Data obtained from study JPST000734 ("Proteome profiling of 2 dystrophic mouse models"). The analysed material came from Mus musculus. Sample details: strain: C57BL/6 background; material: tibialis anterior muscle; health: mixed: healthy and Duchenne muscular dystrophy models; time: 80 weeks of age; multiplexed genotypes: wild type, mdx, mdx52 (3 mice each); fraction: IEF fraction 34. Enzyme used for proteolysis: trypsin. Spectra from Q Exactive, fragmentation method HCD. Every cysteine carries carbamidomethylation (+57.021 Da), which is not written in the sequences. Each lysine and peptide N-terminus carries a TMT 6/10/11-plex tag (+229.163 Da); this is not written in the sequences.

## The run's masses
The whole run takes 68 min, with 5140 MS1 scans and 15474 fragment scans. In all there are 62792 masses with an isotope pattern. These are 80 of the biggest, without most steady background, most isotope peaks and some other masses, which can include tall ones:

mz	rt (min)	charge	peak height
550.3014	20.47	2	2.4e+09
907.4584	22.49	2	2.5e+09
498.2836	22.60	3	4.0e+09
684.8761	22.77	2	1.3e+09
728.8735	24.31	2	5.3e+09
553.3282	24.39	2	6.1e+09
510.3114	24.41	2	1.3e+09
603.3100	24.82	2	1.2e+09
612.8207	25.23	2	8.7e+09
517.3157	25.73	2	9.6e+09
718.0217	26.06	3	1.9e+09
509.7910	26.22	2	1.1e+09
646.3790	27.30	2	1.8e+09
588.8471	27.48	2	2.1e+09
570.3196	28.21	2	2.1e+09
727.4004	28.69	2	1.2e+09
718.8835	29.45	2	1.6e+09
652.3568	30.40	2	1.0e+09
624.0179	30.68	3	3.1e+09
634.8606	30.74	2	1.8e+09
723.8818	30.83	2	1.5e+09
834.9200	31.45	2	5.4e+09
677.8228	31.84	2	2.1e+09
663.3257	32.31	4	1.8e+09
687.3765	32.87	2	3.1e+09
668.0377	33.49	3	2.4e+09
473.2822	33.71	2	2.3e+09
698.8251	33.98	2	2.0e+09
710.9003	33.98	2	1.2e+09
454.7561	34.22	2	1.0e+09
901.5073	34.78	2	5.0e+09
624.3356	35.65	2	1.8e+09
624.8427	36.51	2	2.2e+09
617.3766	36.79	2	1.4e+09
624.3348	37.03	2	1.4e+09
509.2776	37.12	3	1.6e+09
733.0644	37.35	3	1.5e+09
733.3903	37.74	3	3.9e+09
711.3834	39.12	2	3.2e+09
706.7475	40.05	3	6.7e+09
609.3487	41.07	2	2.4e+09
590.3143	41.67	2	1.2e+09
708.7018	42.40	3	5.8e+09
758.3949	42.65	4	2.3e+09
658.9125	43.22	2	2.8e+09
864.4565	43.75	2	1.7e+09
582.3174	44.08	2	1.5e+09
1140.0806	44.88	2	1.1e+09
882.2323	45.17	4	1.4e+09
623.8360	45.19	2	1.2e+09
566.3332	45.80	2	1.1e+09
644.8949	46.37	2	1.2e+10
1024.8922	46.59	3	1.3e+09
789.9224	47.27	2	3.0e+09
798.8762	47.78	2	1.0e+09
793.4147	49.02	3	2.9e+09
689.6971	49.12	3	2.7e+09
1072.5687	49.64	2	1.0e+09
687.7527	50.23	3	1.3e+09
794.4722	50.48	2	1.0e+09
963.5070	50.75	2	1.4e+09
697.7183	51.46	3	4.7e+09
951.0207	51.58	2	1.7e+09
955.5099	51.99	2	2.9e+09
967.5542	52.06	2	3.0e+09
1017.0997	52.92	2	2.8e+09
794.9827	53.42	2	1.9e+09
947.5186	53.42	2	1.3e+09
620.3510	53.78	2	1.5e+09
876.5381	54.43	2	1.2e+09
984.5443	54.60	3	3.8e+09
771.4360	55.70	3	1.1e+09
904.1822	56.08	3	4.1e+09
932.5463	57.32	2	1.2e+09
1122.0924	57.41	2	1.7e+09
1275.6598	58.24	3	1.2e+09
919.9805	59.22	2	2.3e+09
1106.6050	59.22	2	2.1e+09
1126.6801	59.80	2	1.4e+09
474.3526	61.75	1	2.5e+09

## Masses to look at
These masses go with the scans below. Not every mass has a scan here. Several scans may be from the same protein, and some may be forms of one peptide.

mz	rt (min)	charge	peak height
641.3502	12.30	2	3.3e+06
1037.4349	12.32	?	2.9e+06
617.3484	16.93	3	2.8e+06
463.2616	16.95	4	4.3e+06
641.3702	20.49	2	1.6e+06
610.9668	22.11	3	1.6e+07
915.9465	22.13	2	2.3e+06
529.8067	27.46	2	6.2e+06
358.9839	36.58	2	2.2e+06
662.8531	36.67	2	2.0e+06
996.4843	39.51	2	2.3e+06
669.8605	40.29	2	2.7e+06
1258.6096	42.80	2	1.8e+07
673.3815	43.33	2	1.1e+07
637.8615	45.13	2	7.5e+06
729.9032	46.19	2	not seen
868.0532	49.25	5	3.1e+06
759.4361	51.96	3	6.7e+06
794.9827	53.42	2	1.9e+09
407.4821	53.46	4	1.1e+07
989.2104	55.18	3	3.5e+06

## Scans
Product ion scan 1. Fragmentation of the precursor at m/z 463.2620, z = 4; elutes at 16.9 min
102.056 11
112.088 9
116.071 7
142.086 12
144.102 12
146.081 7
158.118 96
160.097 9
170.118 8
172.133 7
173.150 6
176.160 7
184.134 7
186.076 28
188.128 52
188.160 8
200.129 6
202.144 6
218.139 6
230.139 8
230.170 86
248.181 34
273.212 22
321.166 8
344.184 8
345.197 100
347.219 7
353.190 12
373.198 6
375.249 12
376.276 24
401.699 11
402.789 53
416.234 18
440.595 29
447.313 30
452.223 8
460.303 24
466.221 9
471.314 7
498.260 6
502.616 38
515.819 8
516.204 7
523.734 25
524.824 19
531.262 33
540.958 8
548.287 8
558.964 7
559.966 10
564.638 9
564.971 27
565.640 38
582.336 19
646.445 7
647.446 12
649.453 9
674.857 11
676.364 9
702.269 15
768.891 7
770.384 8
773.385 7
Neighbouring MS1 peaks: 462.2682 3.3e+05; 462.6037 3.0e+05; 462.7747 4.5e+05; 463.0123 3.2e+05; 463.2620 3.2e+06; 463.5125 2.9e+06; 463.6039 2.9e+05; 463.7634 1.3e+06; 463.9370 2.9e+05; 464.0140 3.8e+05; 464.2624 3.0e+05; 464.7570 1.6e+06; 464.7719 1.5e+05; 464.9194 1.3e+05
Rank 1: N(deam)ADRDEDKAK [confident, 99%]
Source protein: Phosphorylase b kinase regulatory subunit alpha, skeletal muscle isoform (Phka1, P18826) (or a close relative)
Matched peaks:
102.056 11 immonium E
112.088 9 immonium R-NH3
116.071 7 ?
142.086 12 ?
144.102 12 ?
146.081 7 ?
158.118 96 ?
160.097 9 ?
170.118 8 ?
172.133 7 ?
173.150 6 ?
176.160 7 ?
184.134 7 ?
186.076 28 ?
188.128 52 ?
188.160 8 ?
200.129 6 ?
202.144 6 ?
218.139 6 ?
230.139 8 ?
230.170 86 intact tag
248.181 34 ?
273.212 22 ?
321.166 8 ?
344.184 8 b4²⁺
345.197 100 b1
347.219 7 ?
353.190 12 ?
373.198 6 ?
375.249 12 ?
376.276 24 y1
401.699 11 b5²⁺
402.789 53 y3²⁺
416.234 18 b2
440.595 29 y7³⁺
447.313 30 y2
452.223 8 ?
460.303 24 y4²⁺
466.221 9 b6²⁺
471.314 7 ?
498.260 6 ?
502.616 38 y9³⁺
515.819 8 y5-H2O²⁺
516.204 7 int. DRDE
523.734 25 b7²⁺
524.824 19 y5²⁺
531.262 33 b3
540.958 8 ?
548.287 8 ?
558.964 7 ?
559.966 10 ?
564.638 9 ?
564.971 27 ?
565.640 38 ?
582.336 19 y6²⁺
646.445 7 ?
647.446 12 ?
649.453 9 ?
674.857 11 ?
676.364 9 ?
702.269 15 ?
768.891 7 ?
770.384 8 ?
773.385 7 ?

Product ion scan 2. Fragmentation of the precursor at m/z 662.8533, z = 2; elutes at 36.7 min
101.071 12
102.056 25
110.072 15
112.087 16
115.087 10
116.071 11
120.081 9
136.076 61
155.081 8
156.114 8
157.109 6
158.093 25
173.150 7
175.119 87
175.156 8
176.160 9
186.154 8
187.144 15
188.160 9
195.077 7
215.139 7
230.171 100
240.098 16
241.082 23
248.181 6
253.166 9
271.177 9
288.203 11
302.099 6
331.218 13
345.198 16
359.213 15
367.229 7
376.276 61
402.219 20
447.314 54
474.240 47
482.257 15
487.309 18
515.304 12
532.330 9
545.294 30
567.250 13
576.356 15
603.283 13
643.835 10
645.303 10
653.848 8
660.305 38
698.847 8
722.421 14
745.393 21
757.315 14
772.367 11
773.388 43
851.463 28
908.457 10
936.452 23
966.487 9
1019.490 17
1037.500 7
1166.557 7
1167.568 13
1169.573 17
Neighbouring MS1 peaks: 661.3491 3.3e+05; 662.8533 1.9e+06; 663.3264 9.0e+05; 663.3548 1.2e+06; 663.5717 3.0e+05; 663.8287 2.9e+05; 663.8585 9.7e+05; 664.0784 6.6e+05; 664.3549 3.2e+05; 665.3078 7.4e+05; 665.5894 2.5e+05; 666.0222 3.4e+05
Rank 1: EDEGLYTIR [confident, 99%]
Source protein: Myomesin-1 (Myom1, Q62234)
Matched peaks:
101.071 12 ?
102.056 25 immonium E
110.072 15 ?
112.087 16 immonium R-NH3
115.087 10 ?
116.071 11 ?
120.081 9 ?
136.076 61 immonium Y
155.081 8 ?
156.114 8 ?
157.109 6 y1-H2O
158.093 25 y1-NH3
173.150 7 ?
175.119 87 y1
175.156 8 ?
176.160 9 ?
186.154 8 ?
187.144 15 ?
188.160 9 ?
195.077 7 ?
215.139 7 ?
230.171 100 intact tag
240.098 16 ?
241.082 23 ?
248.181 6 ?
253.166 9 ?
271.177 9 y2-NH3
288.203 11 y2
302.099 6 int. DEG
331.218 13 a1
345.198 16 ?
359.213 15 b1
367.229 7 ?
376.276 61 ?
402.219 20 ?
447.314 54 ?
474.240 47 b2
482.257 15 ?
487.309 18 ?
515.304 12 ?
532.330 9 ?
545.294 30 ?
567.250 13 ?
576.356 15 ?
603.283 13 b3
643.835 10 ?
645.303 10 ?
653.848 8 parent-H2O²⁺
660.305 38 b4
698.847 8 ?
722.421 14 y6
745.393 21 a5
757.315 14 ?
772.367 11 ?
773.388 43 b5
851.463 28 y7
908.457 10 a6
936.452 23 b6
966.487 9 y8
1019.490 17 b7-H2O
1037.500 7 b7
1166.557 7 ?
1167.568 13 ?
1169.573 17 ?

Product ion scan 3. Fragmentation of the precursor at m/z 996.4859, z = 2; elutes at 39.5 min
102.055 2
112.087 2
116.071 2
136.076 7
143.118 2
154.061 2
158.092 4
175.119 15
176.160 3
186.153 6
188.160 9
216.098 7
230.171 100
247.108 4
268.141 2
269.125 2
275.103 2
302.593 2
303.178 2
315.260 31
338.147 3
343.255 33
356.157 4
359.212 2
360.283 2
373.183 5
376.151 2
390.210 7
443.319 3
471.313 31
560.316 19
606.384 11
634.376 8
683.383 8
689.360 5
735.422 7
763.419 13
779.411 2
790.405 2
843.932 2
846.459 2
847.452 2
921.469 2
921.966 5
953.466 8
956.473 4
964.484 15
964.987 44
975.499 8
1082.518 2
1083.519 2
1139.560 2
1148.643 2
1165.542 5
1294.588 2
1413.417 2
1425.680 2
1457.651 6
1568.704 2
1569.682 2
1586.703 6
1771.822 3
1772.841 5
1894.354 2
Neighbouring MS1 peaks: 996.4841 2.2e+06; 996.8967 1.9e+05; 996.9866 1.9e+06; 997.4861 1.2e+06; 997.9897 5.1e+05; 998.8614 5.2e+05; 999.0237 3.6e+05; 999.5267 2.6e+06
Rank 1: IQYEM(ox)EYTEGISQR [confident, 99%]
Source protein: Mitochondrial fission factor (Mff, Q6PCP5)
Matched peaks:
102.055 2 immonium E
112.087 2 immonium R-NH3
116.071 2 ?
136.076 7 immonium Y
143.118 2 ?
154.061 2 ?
158.092 4 y1-NH3
175.119 15 y1
176.160 3 ?
186.153 6 ?
188.160 9 ?
216.098 7 int. SQ
230.171 100 intact tag
247.108 4 ?
268.141 2 ?
269.125 2 ?
275.103 2 ?
302.593 2 ?
303.178 2 y2
315.260 31 a1
338.147 3 ?
343.255 33 b1
356.157 4 ?
359.212 2 ?
360.283 2 ?
373.183 5 y3-NH3
376.151 2 ?
390.210 7 y3
443.319 3 a2
471.313 31 b2
560.316 19 y5
606.384 11 a3
634.376 8 b3
683.383 8 ?
689.360 5 y6
735.422 7 a4
763.419 13 b4
779.411 2 ?
790.405 2 y7
843.932 2 ?
846.459 2 b5-CH4SO
847.452 2 ?
921.469 2 ?
921.966 5 ?
953.466 8 y8
956.473 4 ?
964.484 15 parent-CH4SO²⁺
964.987 44 ?
975.499 8 b6-CH4SO
1082.518 2 y9
1083.519 2 y9 M+1
1139.560 2 ?
1148.643 2 ?
1165.542 5 y10-CH4SO
1294.588 2 y11-CH4SO
1413.417 2 ?
1425.680 2 b10-CH4SO
1457.651 6 y12-CH4SO
1568.704 2 ?
1569.682 2 ?
1586.703 6 ?
1771.822 3 ?
1772.841 5 ?
1894.354 2 ?

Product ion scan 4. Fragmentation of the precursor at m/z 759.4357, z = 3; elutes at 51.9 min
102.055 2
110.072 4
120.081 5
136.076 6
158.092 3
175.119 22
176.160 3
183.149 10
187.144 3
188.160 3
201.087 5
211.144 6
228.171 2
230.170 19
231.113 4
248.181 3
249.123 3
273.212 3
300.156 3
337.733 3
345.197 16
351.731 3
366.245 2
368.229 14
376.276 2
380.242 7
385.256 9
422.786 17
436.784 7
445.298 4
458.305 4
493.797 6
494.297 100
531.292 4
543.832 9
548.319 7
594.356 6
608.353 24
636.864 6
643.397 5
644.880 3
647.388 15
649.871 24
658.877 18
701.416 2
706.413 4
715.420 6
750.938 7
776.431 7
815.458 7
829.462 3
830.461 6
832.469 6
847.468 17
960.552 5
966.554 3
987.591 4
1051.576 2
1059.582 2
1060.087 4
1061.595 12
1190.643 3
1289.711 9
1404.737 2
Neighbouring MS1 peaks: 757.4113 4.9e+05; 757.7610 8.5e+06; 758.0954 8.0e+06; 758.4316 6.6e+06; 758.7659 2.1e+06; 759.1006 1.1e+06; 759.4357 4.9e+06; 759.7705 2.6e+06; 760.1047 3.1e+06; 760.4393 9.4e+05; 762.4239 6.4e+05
Rank 1: DKGIDVETIAEVYPIR [confident, 99%]
Source protein: Phosphorylase b kinase regulatory subunit alpha, skeletal muscle isoform (Phka1, P18826)
Matched peaks:
102.055 2 immonium E
110.072 4 ?
120.081 5 ?
136.076 6 immonium Y
158.092 3 y1-NH3
175.119 22 y1
176.160 3 ?
183.149 10 int. PI-CO
187.144 3 ?
188.160 3 ?
201.087 5 int. AE
211.144 6 int. PI
228.171 2 ?
230.170 19 intact tag
231.113 4 ?
248.181 3 ?
249.123 3 ?
273.212 3 ?
300.156 3 int. AEV
337.733 3 ?
345.197 16 b1
351.731 3 b2²⁺
366.245 2 ?
368.229 14 y3-NH3
376.276 2 ?
380.242 7 b3²⁺
385.256 9 y3
422.786 17 ?
436.784 7 b4²⁺
445.298 4 ?
458.305 4 ?
493.797 6 ?
494.297 100 b5²⁺
531.292 4 y4-NH3
543.832 9 b6²⁺
548.319 7 y4
594.356 6 ?
608.353 24 b7²⁺
636.864 6 ?
643.397 5 int. KGID
644.880 3 ?
647.388 15 y5
649.871 24 b8-H2O²⁺
658.877 18 b8²⁺
701.416 2 ?
706.413 4 b9-H2O²⁺
715.420 6 b9²⁺
750.938 7 b10²⁺
776.431 7 y6
815.458 7 b11²⁺
829.462 3 y7-H2O
830.461 6 ?
832.469 6 ?
847.468 17 y7
960.552 5 y8
966.554 3 y15²⁺
987.591 4 b5
1051.576 2 ?
1059.582 2 ?
1060.087 4 ?
1061.595 12 y9
1190.643 3 y10
1289.711 9 y11
1404.737 2 y12

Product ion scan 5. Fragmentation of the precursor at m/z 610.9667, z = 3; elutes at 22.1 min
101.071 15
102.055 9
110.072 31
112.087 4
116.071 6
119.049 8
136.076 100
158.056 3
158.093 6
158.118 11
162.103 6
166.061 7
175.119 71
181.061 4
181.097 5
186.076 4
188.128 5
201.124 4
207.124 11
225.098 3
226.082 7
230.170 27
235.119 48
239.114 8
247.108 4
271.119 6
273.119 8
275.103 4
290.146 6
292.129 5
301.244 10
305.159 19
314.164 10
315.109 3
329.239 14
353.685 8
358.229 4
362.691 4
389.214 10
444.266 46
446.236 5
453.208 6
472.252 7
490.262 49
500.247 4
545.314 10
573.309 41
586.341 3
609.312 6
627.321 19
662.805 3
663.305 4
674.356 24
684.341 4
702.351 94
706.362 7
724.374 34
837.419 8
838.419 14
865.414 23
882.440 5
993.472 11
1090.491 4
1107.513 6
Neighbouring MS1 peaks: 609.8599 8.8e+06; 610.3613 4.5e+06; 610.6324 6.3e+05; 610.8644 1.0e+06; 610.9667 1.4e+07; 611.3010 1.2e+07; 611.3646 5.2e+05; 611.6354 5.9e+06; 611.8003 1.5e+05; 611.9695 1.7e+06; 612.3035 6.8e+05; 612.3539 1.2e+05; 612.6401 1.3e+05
Rank 1: VDEEYQNPHTVDR [confident, 99%]
Source protein: Phosphorylase b kinase regulatory subunit alpha, skeletal muscle isoform (Phka1, P18826)
Matched peaks:
101.071 15 immonium Q
102.055 9 immonium E
110.072 31 immonium H
112.087 4 immonium R-NH3
116.071 6 ?
119.049 8 ?
136.076 100 immonium Y
158.056 3 ?
158.093 6 y1-NH3
158.118 11 ?
162.103 6 ?
166.061 7 ?
175.119 71 y1
181.061 4 ?
181.097 5 ?
186.076 4 ?
188.128 5 ?
201.124 4 int. TV
207.124 11 int. PH-CO
225.098 3 ?
226.082 7 ?
230.170 27 intact tag
235.119 48 int. PH
239.114 8 int. HT
247.108 4 ?
271.119 6 ?
273.119 8 y2-NH3
275.103 4 ?
290.146 6 y2
292.129 5 int. YQ
301.244 10 a1
305.159 19 y5-H2O²⁺
314.164 10 y5²⁺
315.109 3 ?
329.239 14 b1
353.685 8 y6-H2O²⁺
358.229 4 ?
362.691 4 y6²⁺
389.214 10 y3
444.266 46 b2
446.236 5 ?
453.208 6 int. HTVD
472.252 7 y4-H2O
490.262 49 y4
500.247 4 ?
545.314 10 a3
573.309 41 b3
586.341 3 ?
609.312 6 y5-H2O
627.321 19 y5
662.805 3 b9-NH3²⁺
663.305 4 b9-NH3²⁺ M+1
674.356 24 a4
684.341 4 b4-H2O
702.351 94 b4
706.362 7 y6-H2O
724.374 34 y6
837.419 8 a5
838.419 14 y7
865.414 23 b5
882.440 5 ?
993.472 11 b6
1090.491 4 b7-NH3
1107.513 6 b7

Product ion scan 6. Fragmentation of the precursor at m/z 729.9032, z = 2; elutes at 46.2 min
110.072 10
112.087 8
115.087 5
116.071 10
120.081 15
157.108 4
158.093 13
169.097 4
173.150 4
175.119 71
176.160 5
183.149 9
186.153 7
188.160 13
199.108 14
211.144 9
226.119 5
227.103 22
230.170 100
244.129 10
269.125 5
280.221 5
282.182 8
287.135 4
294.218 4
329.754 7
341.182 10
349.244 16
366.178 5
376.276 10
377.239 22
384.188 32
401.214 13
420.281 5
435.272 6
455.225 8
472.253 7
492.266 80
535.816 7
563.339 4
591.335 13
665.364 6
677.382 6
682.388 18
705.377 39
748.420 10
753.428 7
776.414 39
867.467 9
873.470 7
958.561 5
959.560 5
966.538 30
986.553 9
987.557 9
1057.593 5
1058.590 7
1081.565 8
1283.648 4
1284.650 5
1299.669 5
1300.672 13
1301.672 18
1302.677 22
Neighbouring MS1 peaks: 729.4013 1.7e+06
Rank 1: FDVNAPLAPER isolated at M+1 [confident, 99%]
Source protein: Ankyrin repeat and SOCS box protein 2 (Asb2, Q8K0L0)
Matched peaks:
110.072 10 ?
112.087 8 immonium R-NH3
115.087 5 ?
116.071 10 ?
120.081 15 immonium F
157.108 4 y1-H2O
158.093 13 y1-NH3
169.097 4 int. AP
173.150 4 ?
175.119 71 y1
176.160 5 ?
183.149 9 int. PL-CO
186.153 7 ?
188.160 13 ?
199.108 14 int. PE-CO
211.144 9 int. PL
226.119 5 ?
227.103 22 int. PE
230.170 100 intact tag
244.129 10 ?
269.125 5 ?
280.221 5 ?
282.182 8 int. APL
287.135 4 y2-NH3
294.218 4 ?
329.754 7 ?
341.182 10 ?
349.244 16 a1
366.178 5 ?
376.276 10 ?
377.239 22 b1
384.188 32 y3-NH3
401.214 13 y3
420.281 5 ?
435.272 6 ?
455.225 8 y4-NH3
472.253 7 y4
492.266 80 b2
535.816 7 ?
563.339 4 a3
591.335 13 b3
665.364 6 y6-NH3
677.382 6 a4
682.388 18 y6
705.377 39 b4
748.420 10 a5
753.428 7 y7
776.414 39 b5
867.467 9 y8
873.470 7 b6
958.561 5 a7
959.560 5 a7 M+1
966.538 30 y9
986.553 9 b7
987.557 9 b7 M+1
1057.593 5 b8
1058.590 7 b8 M+1
1081.565 8 y10
1283.648 4 ?
1284.650 5 ?
1299.669 5 ?
1300.672 13 ?
1301.672 18 ?
1302.677 22 ?

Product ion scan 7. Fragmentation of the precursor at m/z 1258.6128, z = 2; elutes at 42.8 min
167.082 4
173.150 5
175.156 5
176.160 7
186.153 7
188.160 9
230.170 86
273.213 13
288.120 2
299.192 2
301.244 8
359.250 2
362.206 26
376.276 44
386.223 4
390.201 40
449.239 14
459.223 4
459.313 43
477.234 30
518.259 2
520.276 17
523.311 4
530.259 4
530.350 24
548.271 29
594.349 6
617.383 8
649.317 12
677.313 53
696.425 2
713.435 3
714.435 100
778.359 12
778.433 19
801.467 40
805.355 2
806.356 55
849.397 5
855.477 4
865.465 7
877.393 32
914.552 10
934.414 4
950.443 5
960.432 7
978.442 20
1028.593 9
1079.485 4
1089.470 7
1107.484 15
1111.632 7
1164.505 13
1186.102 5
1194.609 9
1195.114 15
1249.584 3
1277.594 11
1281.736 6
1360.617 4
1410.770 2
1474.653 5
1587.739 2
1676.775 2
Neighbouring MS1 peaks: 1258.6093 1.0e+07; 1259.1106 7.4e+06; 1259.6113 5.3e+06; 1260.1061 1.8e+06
Rank 1: CSAEEATEGLM(ox)NLSPSAM(ox)K [confident, 99%]
Source protein: Phosphorylase b kinase regulatory subunit alpha, skeletal muscle isoform (Phka1, P18826)
Matched peaks:
167.082 4 ?
173.150 5 ?
175.156 5 ?
176.160 7 ?
186.153 7 ?
188.160 9 ?
230.170 86 intact tag
273.213 13 ?
288.120 2 int. SAE
299.192 2 ?
301.244 8 ?
359.250 2 y1-NH3
362.206 26 a1
376.276 44 y1
386.223 4 ?
390.201 40 b1
449.239 14 a2
459.223 4 b2-H2O
459.313 43 y2-CH4SO
477.234 30 b2
518.259 2 ?
520.276 17 a3
523.311 4 y2
530.259 4 b3-H2O
530.350 24 y3-CH4SO
548.271 29 b3
594.349 6 y3
617.383 8 y4-CH4SO
649.317 12 a4
677.313 53 b4
696.425 2 ?
713.435 3 ?
714.435 100 y5-CH4SO
778.359 12 a5
778.433 19 y5
801.467 40 y6-CH4SO
805.355 2 ?
806.356 55 b5
849.397 5 a6
855.477 4 ?
865.465 7 y6
877.393 32 b6
914.552 10 y7-CH4SO
934.414 4 ?
950.443 5 a7
960.432 7 b7-H2O
978.442 20 b7
1028.593 9 y8-CH4SO
1079.485 4 a8
1089.470 7 b8-H2O
1107.484 15 b8
1111.632 7 ?
1164.505 13 b9
1186.102 5 ?
1194.609 9 ?
1195.114 15 ?
1249.584 3 ?
1277.594 11 b10
1281.736 6 ?
1360.617 4 ?
1410.770 2 ?
1474.653 5 ?
1587.739 2 ?
1676.775 2 ?

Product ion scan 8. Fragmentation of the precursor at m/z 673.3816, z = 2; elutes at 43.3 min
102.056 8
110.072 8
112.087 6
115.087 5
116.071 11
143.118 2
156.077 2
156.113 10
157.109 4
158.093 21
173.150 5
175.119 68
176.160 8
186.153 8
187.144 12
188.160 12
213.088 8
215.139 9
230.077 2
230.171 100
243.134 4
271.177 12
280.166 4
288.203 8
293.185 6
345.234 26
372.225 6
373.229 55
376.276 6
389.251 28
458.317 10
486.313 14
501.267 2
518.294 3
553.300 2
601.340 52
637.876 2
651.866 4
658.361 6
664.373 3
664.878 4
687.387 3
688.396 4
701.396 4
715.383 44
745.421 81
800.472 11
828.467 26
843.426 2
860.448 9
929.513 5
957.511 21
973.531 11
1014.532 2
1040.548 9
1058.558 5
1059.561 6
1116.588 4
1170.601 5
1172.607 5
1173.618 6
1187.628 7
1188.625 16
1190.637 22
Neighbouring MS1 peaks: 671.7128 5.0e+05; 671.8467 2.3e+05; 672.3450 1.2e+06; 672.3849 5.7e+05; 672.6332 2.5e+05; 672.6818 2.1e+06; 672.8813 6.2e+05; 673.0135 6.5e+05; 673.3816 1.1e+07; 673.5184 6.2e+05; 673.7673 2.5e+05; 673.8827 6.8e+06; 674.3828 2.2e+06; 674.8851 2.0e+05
Rank 1: E(me)IDGGLETLR [fairly confident, 90%]
Source protein: Electron transfer flavoprotein subunit beta (Etfb, Q9DCW4)
Matched peaks:
102.056 8 immonium E
110.072 8 ?
112.087 6 immonium R-NH3
115.087 5 ?
116.071 11 ?
143.118 2 ?
156.077 2 ?
156.113 10 ?
157.109 4 y1-H2O
158.093 21 y1-NH3
173.150 5 ?
175.119 68 y1
176.160 8 ?
186.153 8 ?
187.144 12 int. TL-CO
188.160 12 ?
213.088 8 ?
215.139 9 int. TL
230.077 2 int. DGG
230.171 100 intact tag
243.134 4 int. LE
271.177 12 y2-NH3
280.166 4 ?
288.203 8 y2
293.185 6 ?
345.234 26 a1
372.225 6 y3-NH3
373.229 55 b1
376.276 6 ?
389.251 28 y3
458.317 10 a2
486.313 14 b2
501.267 2 y4-NH3
518.294 3 y4
553.300 2 ?
601.340 52 b3
637.876 2 ?
651.866 4 ?
658.361 6 b4
664.373 3 parent-H2O²⁺
664.878 4 parent-H2O²⁺ M+1
687.387 3 a5
688.396 4 y6
701.396 4 ?
715.383 44 b5
745.421 81 y7
800.472 11 a6
828.467 26 b6
843.426 2 y8-NH3
860.448 9 y8
929.513 5 a7
957.511 21 b7
973.531 11 y9
1014.532 2 ?
1040.548 9 b8-H2O
1058.558 5 b8
1059.561 6 b8 M+1
1116.588 4 ?
1170.601 5 ?
1172.607 5 ?
1173.618 6 ?
1187.628 7 ?
1188.625 16 ?
1190.637 22 ?

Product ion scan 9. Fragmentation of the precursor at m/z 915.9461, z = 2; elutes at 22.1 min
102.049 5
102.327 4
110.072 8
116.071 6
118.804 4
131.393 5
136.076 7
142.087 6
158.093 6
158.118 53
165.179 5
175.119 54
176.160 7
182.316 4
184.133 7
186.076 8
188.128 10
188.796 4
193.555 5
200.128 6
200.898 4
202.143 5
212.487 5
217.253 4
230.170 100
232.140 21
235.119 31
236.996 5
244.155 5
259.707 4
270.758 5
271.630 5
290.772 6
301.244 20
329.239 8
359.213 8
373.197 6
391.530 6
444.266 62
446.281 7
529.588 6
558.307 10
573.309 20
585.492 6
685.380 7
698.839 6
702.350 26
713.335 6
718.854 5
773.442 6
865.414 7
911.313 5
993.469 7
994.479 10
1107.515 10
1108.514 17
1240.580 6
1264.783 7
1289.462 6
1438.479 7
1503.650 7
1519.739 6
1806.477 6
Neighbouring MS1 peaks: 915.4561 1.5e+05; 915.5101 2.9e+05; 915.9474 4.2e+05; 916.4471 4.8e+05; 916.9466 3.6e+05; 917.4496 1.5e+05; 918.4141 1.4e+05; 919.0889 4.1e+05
The same neutral mass as scan 5, at another charge and at about the same time. The peaks in common include scan 5's b1, b2, b3, b4, b5, b6, b7 and y1.
Rank 1: VDEEYQNPHTVDR [confident, 99%]
Source protein: Phosphorylase b kinase regulatory subunit alpha, skeletal muscle isoform (Phka1, P18826)
Matched peaks:
102.049 5 ?
102.327 4 ?
110.072 8 immonium H
116.071 6 ?
118.804 4 ?
131.393 5 ?
136.076 7 immonium Y
142.087 6 ?
158.093 6 y1-NH3
158.118 53 ?
165.179 5 ?
175.119 54 y1
176.160 7 ?
182.316 4 ?
184.133 7 ?
186.076 8 ?
188.128 10 ?
188.796 4 ?
193.555 5 ?
200.128 6 ?
200.898 4 ?
202.143 5 ?
212.487 5 ?
217.253 4 ?
230.170 100 intact tag
232.140 21 ?
235.119 31 ?
236.996 5 ?
244.155 5 ?
259.707 4 ?
270.758 5 ?
271.630 5 ?
290.772 6 ?
301.244 20 a1
329.239 8 b1
359.213 8 ?
373.197 6 ?
391.530 6 ?
444.266 62 b2
446.281 7 ?
529.588 6 ?
558.307 10 ?
573.309 20 b3
585.492 6 ?
685.380 7 ?
698.839 6 ?
702.350 26 b4
713.335 6 b10-NH3²⁺
718.854 5 ?
773.442 6 ?
865.414 7 b5
911.313 5 ?
993.469 7 b6
994.479 10 ?
1107.515 10 b7
1108.514 17 ?
1240.580 6 y10-H2O
1264.783 7 ?
1289.462 6 ?
1438.479 7 ?
1503.650 7 ?
1519.739 6 ?
1806.477 6 ?

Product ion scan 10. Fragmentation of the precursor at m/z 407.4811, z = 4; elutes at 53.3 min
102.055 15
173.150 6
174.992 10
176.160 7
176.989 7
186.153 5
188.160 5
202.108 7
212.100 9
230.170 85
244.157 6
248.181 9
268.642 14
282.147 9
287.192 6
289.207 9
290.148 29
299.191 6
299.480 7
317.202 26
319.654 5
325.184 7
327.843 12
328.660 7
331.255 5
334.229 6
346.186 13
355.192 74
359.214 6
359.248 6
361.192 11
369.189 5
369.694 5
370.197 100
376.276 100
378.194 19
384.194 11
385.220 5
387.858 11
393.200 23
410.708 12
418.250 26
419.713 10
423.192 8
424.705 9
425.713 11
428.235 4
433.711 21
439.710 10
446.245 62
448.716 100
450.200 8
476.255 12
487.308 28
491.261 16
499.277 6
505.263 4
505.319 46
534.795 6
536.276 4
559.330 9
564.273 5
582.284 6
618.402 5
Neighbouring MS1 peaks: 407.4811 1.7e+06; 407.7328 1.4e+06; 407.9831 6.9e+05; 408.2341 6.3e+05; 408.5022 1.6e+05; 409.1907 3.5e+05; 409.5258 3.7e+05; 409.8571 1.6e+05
Rank 1: SELAVEILEK with a calcium ion in place of two protons (+37.947 Da); the site is not settled [fairly confident, 90%]
Source protein: Myomesin-1 (Myom1, Q62234)
Matched peaks:
102.055 15 immonium E
173.150 6 ?
174.992 10 ?
176.160 7 ?
176.989 7 ?
186.153 5 ?
188.160 5 ?
202.108 7 ?
212.100 9 ?
230.170 85 intact tag
244.157 6 y2-H2O²⁺
248.181 9 ?
268.642 14 ?
282.147 9 ?
287.192 6 ?
289.207 9 a1
290.148 29 ?
299.191 6 ?
299.480 7 ?
317.202 26 b1
319.654 5 ?
325.184 7 ?
327.843 12 ?
328.660 7 ?
331.255 5 ?
334.229 6 ?
346.186 13 ?
355.192 74 ?
359.214 6 ?
359.248 6 y1-NH3
361.192 11 ?
369.189 5 ?
369.694 5 ?
370.197 100 ?
376.276 100 y1
378.194 19 ?
384.194 11 ?
385.220 5 ?
387.858 11 ?
393.200 23 ?
410.708 12 ?
418.250 26 a2
419.713 10 ?
423.192 8 ?
424.705 9 ?
425.713 11 ?
428.235 4 b2-H2O
433.711 21 ?
439.710 10 ?
446.245 62 b2
448.716 100 ?
450.200 8 ?
476.255 12 ?
487.308 28 y2-H2O
491.261 16 ?
499.277 6 y6²⁺
505.263 4 ?
505.319 46 y2
534.795 6 y7²⁺
536.276 4 ?
559.330 9 b3
564.273 5 ?
582.284 6 ?
618.402 5 y3

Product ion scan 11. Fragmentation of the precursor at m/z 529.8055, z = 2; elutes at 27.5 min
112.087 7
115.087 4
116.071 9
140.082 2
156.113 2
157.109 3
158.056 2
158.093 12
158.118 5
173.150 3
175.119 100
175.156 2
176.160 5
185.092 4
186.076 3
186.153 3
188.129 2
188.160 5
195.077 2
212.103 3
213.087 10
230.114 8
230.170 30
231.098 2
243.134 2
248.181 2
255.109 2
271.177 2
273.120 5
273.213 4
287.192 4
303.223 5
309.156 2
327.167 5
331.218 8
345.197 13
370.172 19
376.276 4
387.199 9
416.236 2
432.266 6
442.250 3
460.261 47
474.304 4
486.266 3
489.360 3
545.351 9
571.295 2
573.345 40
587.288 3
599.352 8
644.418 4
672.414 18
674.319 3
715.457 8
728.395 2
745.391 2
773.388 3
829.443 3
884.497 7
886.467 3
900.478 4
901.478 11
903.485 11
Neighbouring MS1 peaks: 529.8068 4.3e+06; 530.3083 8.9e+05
Rank 1: TEIVPDR [confident, 98%]
Source protein: Ethanolamine-phosphate cytidylyltransferase (Pcyt2, Q922E4)
Matched peaks:
112.087 7 immonium R-NH3
115.087 4 ?
116.071 9 ?
140.082 2 ?
156.113 2 ?
157.109 3 y1-H2O
158.056 2 ?
158.093 12 y1-NH3
158.118 5 ?
173.150 3 ?
175.119 100 y1
175.156 2 ?
176.160 5 ?
185.092 4 int. PD-CO
186.076 3 ?
186.153 3 ?
188.129 2 ?
188.160 5 ?
195.077 2 ?
212.103 3 ?
213.087 10 int. PD
230.114 8 ?
230.170 30 intact tag
231.098 2 ?
243.134 2 int. EI
248.181 2 ?
255.109 2 ?
271.177 2 ?
273.120 5 y2-NH3
273.213 4 ?
287.192 4 ?
303.223 5 a1
309.156 2 ?
327.167 5 ?
331.218 8 b1
345.197 13 ?
370.172 19 y3-NH3
376.276 4 ?
387.199 9 y3
416.236 2 ?
432.266 6 a2
442.250 3 b2-H2O
460.261 47 b2
474.304 4 ?
486.266 3 y4
489.360 3 ?
545.351 9 a3
571.295 2 ?
573.345 40 b3
587.288 3 ?
599.352 8 y5
644.418 4 a4
672.414 18 b4
674.319 3 ?
715.457 8 ?
728.395 2 y6
745.391 2 ?
773.388 3 ?
829.443 3 ?
884.497 7 b6
886.467 3 ?
900.478 4 ?
901.478 11 ?
903.485 11 ?

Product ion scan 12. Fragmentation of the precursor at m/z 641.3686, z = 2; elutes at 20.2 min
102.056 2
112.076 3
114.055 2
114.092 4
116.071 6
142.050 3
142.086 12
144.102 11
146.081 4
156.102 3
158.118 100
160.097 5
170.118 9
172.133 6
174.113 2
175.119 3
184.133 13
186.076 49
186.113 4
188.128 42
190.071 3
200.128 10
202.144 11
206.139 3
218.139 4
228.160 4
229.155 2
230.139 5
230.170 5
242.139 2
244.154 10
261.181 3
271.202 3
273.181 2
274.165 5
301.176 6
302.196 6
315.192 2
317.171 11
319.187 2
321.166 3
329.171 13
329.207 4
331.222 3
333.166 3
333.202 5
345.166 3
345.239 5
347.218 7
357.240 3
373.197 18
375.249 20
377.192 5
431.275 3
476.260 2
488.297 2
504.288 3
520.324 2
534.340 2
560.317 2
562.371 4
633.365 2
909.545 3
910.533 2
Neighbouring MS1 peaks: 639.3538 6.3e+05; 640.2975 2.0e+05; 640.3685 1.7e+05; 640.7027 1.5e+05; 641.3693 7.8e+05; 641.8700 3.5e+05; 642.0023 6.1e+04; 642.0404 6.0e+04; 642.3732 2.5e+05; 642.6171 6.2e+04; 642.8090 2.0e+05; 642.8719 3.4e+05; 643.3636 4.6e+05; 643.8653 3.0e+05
Rank 1: not identified

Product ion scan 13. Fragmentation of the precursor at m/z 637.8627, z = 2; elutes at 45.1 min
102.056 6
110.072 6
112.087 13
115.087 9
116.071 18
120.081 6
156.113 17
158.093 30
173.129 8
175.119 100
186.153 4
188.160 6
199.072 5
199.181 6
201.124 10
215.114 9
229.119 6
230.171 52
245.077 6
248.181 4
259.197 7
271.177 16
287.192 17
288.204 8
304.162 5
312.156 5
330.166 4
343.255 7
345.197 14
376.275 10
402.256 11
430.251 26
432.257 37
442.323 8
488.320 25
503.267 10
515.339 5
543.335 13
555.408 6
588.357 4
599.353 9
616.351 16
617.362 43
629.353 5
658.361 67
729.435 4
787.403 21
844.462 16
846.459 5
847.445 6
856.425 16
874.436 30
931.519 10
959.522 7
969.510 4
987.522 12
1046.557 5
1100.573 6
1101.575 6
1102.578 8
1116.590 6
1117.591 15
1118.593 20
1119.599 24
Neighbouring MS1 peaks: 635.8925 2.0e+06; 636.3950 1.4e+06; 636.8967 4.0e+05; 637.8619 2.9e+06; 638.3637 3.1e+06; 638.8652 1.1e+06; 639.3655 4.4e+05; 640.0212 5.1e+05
Rank 1: GE(me)LDESLLR [fairly confident, 90%]
Source protein: Myomesin-1 (Myom1, Q62234)
Matched peaks:
102.056 6 immonium E
110.072 6 ?
112.087 13 immonium R-NH3
115.087 9 ?
116.071 18 ?
120.081 6 ?
156.113 17 ?
158.093 30 y1-NH3
173.129 8 int. SL-CO
175.119 100 y1
186.153 4 ?
188.160 6 ?
199.072 5 ?
199.181 6 ?
201.124 10 int. SL
215.114 9 ?
229.119 6 int. LD
230.171 52 intact tag
245.077 6 int. DE
248.181 4 ?
259.197 7 a1
271.177 16 y2-NH3
287.192 17 b1
288.204 8 y2
304.162 5 ?
312.156 5 int. ESL-H2O
330.166 4 int. ESL
343.255 7 ?
345.197 14 ?
376.275 10 ?
402.256 11 a2
430.251 26 b2
432.257 37 ?
442.323 8 ?
488.320 25 y4
503.267 10 ?
515.339 5 a3
543.335 13 b3
555.408 6 ?
588.357 4 ?
599.353 9 y5-H2O
616.351 16 ?
617.362 43 y5
629.353 5 parent-NH3²⁺
658.361 67 b4
729.435 4 ?
787.403 21 b5
844.462 16 ?
846.459 5 ?
847.445 6 ?
856.425 16 b6-H2O
874.436 30 b6
931.519 10 ?
959.522 7 a7
969.510 4 b7-H2O
987.522 12 b7
1046.557 5 ?
1100.573 6 ?
1101.575 6 ?
1102.578 8 ?
1116.590 6 ?
1117.591 15 ?
1118.593 20 ?
1119.599 24 ?

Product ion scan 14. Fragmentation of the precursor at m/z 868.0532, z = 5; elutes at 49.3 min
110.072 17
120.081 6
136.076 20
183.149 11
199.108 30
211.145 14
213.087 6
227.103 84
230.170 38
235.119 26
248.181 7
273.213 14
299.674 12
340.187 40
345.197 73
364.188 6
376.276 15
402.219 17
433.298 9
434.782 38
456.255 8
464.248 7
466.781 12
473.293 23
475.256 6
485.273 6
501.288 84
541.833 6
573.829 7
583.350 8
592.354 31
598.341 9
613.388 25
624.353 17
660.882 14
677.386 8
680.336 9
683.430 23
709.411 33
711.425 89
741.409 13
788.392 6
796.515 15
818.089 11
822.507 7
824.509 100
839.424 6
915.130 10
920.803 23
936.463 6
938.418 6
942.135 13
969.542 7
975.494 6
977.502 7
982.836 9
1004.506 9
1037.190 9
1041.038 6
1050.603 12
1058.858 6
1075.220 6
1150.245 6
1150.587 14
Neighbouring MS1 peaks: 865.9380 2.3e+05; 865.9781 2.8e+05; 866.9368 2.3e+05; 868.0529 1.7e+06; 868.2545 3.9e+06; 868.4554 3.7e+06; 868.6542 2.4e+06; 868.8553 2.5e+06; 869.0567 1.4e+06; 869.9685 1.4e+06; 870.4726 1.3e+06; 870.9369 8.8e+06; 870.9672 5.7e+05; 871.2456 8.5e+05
Rank 1: N(deam)GVPLLPELYSVPPDRVDEEYQNPHTVDRVPM(ox)GK [leaning, 75%]; alternatively N(deam)GVPLLPELYSVPPDRVDEEYQNPHTVDRVP(ox)MGK [doubtful, 10%]
Source protein: Phosphorylase b kinase regulatory subunit alpha, skeletal muscle isoform (Phka1, P18826)
Matched peaks for the first candidate:
110.072 17 immonium H
120.081 6 ?
136.076 20 immonium Y
183.149 11 int. PL-CO
199.108 30 int. PE-CO
211.145 14 int. PL
213.087 6 int. PD
227.103 84 int. PE
230.170 38 intact tag
235.119 26 int. PH
248.181 7 ?
273.213 14 ?
299.674 12 ?
340.187 40 int. LPE
345.197 73 b1
364.188 6 int. LYS
376.276 15 y1
402.219 17 b2
433.298 9 y2
434.782 38 y6-CH4SO²⁺
456.255 8 ?
464.248 7 ?
466.781 12 y6²⁺
473.293 23 a3
475.256 6 ?
485.273 6 ?
501.288 84 b3
541.833 6 y8-CH4SO²⁺
573.829 7 y8²⁺
583.350 8 ?
592.354 31 y9-CH4SO²⁺
598.341 9 b4
613.388 25 y4-CH4SO
624.353 17 y9²⁺
660.882 14 ?
677.386 8 y4
680.336 9 int. PPDRVD
683.430 23 a5
709.411 33 y11-CH4SO²⁺
711.425 89 b5
741.409 13 y11²⁺
788.392 6 ?
796.515 15 a6
818.089 11 ?
822.507 7 ?
824.509 100 b6
839.424 6 ?
915.130 10 ?
920.803 23 ?
936.463 6 ?
938.418 6 ?
942.135 13 y22³⁺
969.542 7 ?
975.494 6 ?
977.502 7 ?
982.836 9 ?
1004.506 9 ?
1037.190 9 ?
1041.038 6 ?
1050.603 12 b8
1058.858 6 ?
1075.220 6 ?
1150.245 6 ?
1150.587 14 ?

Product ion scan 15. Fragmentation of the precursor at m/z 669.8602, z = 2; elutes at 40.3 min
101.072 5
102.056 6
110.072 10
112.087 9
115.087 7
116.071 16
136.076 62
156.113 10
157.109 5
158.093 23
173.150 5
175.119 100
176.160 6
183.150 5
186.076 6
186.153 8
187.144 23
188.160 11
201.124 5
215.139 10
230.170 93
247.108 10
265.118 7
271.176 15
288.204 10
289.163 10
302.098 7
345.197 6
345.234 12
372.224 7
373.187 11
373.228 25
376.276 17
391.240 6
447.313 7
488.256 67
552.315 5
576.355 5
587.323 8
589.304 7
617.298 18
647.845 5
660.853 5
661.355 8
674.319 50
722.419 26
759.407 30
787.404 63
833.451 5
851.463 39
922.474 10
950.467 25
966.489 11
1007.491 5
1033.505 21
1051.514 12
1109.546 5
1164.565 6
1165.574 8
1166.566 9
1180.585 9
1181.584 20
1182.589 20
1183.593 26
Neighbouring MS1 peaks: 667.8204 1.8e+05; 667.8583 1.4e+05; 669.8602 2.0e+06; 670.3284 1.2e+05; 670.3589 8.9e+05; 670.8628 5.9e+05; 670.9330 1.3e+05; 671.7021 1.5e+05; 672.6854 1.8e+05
Relative to scan 2, this peptide measures about 14.01 Da heavier. Recurring here: scan 2's y1, y2, y6, y7 and y8. Moved by the same mass: that scan's b1 to 373.228, b2 to 488.256, b3 to 617.298, b4 to 674.319, b5 to 787.404.
Rank 1: E(me)DEGLYTIR [fairly confident, 90%]
Source protein: Myomesin-1 (Myom1, Q62234)
Matched peaks:
101.072 5 ?
102.056 6 immonium E
110.072 10 ?
112.087 9 immonium R-NH3
115.087 7 ?
116.071 16 ?
136.076 62 immonium Y
156.113 10 ?
157.109 5 y1-H2O
158.093 23 y1-NH3
173.150 5 ?
175.119 100 y1
176.160 6 ?
183.150 5 ?
186.076 6 ?
186.153 8 ?
187.144 23 int. TI-CO
188.160 11 ?
201.124 5 ?
215.139 10 int. TI
230.170 93 intact tag
247.108 10 int. YT-H2O
265.118 7 int. YT
271.176 15 y2-NH3
288.204 10 y2
289.163 10 ?
302.098 7 int. DEG
345.197 6 ?
345.234 12 a1
372.224 7 y3-NH3
373.187 11 ?
373.228 25 b1
376.276 17 ?
391.240 6 ?
447.313 7 ?
488.256 67 b2
552.315 5 y4
576.355 5 ?
587.323 8 ?
589.304 7 a3
617.298 18 b3
647.845 5 ?
660.853 5 parent-H2O²⁺
661.355 8 parent-H2O²⁺ M+1
674.319 50 b4
722.419 26 y6
759.407 30 a5
787.404 63 b5
833.451 5 y7-H2O
851.463 39 y7
922.474 10 a6
950.467 25 b6
966.489 11 y8
1007.491 5 ?
1033.505 21 b7-H2O
1051.514 12 b7
1109.546 5 ?
1164.565 6 ?
1165.574 8 ?
1166.566 9 ?
1180.585 9 ?
1181.584 20 ?
1182.589 20 ?
1183.593 26 ?

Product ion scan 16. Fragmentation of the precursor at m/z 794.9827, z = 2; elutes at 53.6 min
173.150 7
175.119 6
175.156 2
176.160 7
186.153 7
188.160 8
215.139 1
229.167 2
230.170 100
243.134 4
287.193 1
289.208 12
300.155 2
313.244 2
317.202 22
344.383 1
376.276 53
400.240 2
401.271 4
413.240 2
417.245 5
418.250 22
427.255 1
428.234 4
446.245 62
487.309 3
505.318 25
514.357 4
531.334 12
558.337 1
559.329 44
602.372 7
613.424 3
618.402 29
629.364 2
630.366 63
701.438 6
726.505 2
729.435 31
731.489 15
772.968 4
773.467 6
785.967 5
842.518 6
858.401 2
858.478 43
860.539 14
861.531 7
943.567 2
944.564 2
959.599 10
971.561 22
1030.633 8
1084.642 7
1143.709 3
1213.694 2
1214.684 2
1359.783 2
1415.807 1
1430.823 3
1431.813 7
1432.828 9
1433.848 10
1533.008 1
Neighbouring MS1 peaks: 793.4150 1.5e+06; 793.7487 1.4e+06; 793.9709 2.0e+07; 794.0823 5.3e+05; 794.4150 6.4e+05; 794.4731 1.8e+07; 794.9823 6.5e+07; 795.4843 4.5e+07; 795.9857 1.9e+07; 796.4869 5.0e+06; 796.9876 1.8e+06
Against scan 10, this peptide measures about 37.94 Da lighter. Shared peaks include that scan's b1, b2, b3, y1, y2 and y3.
Rank 1: SELAVEILEK [confident, 99%]
Source protein: Myomesin-1 (Myom1, Q62234)
Matched peaks:
173.150 7 ?
175.119 6 ?
175.156 2 ?
176.160 7 ?
186.153 7 ?
188.160 8 ?
215.139 1 int. EL-CO
229.167 2 ?
230.170 100 intact tag
243.134 4 int. EL
287.193 1 ?
289.208 12 a1
300.155 2 int. AVE
313.244 2 ?
317.202 22 b1
344.383 1 ?
376.276 53 y1
400.240 2 ?
401.271 4 ?
413.240 2 int. ELAV
417.245 5 ?
418.250 22 a2
427.255 1 ?
428.234 4 b2-H2O
446.245 62 b2
487.309 3 y2-H2O
505.318 25 y2
514.357 4 ?
531.334 12 a3
558.337 1 ?
559.329 44 b3
602.372 7 a4
613.424 3 ?
618.402 29 y3
629.364 2 ?
630.366 63 b4
701.438 6 a5
726.505 2 ?
729.435 31 b5
731.489 15 y4
772.968 4 ?
773.467 6 ?
785.967 5 ?
842.518 6 y5-H2O
858.401 2 ?
858.478 43 b6
860.539 14 ?
861.531 7 ?
943.567 2 a7
944.564 2 ?
959.599 10 y6
971.561 22 b7
1030.633 8 y7
1084.642 7 b8
1143.709 3 y8
1213.694 2 b9
1214.684 2 ?
1359.783 2 ?
1415.807 1 ?
1430.823 3 ?
1431.813 7 ?
1432.828 9 ?
1433.848 10 ?
1533.008 1 ?

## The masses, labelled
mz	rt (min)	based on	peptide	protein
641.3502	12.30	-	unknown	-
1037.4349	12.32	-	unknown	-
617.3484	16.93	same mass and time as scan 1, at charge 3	N(deam)ADRDEDKAK	Phka1 (or a close relative)
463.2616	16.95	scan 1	N(deam)ADRDEDKAK	Phka1 (or a close relative)
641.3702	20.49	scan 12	unknown	-
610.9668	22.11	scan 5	VDEEYQNPHTVDR	Phka1
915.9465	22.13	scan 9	VDEEYQNPHTVDR	Phka1
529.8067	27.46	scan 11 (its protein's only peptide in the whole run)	TEIVPDR	Pcyt2 (rests on one peptide)
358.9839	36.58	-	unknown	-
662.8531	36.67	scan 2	EDEGLYTIR	Myom1
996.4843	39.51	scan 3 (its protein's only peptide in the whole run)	IQYEM(ox)EYTEGISQR	Mff (rests on one peptide)
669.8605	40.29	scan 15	E(me)DEGLYTIR	Myom1
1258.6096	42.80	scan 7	CSAEEATEGLM(ox)NLSPSAM(ox)K	Phka1
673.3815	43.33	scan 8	E(me)IDGGLETLR	Etfb
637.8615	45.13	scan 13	GE(me)LDESLLR	Myom1
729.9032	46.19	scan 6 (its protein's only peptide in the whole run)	FDVNAPLAPER isolated at M+1	Asb2 (rests on one peptide)
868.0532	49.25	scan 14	N(deam)GVPLLPELYSVPPDRVDEEYQNPHTVDRVPM(ox)GK (site uncertain)	Phka1
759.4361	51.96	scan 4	DKGIDVETIAEVYPIR	Phka1
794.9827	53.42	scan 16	SELAVEILEK	Myom1
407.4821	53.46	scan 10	SELAVEILEK plus a calcium ion in place of two protons (+37.947 Da), site not determined	Myom1
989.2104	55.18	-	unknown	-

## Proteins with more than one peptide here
- Scans 1, 4, 5, 7, 9 and 14: 5 peptides of Phosphorylase b kinase regulatory subunit alpha, skeletal muscle isoform (Phka1, P18826). These scans cover residues 64-73, 364-397, 457-472 and 938-956 of its 1241 residues. 1 of the peptides could also come from a close relative.
- Scans 2, 10, 13, 15 and 16: 3 peptides of Myomesin-1 (Myom1, Q62234). These scans cover residues 355-363, 455-463 and 1230-1239 of its 1667 residues.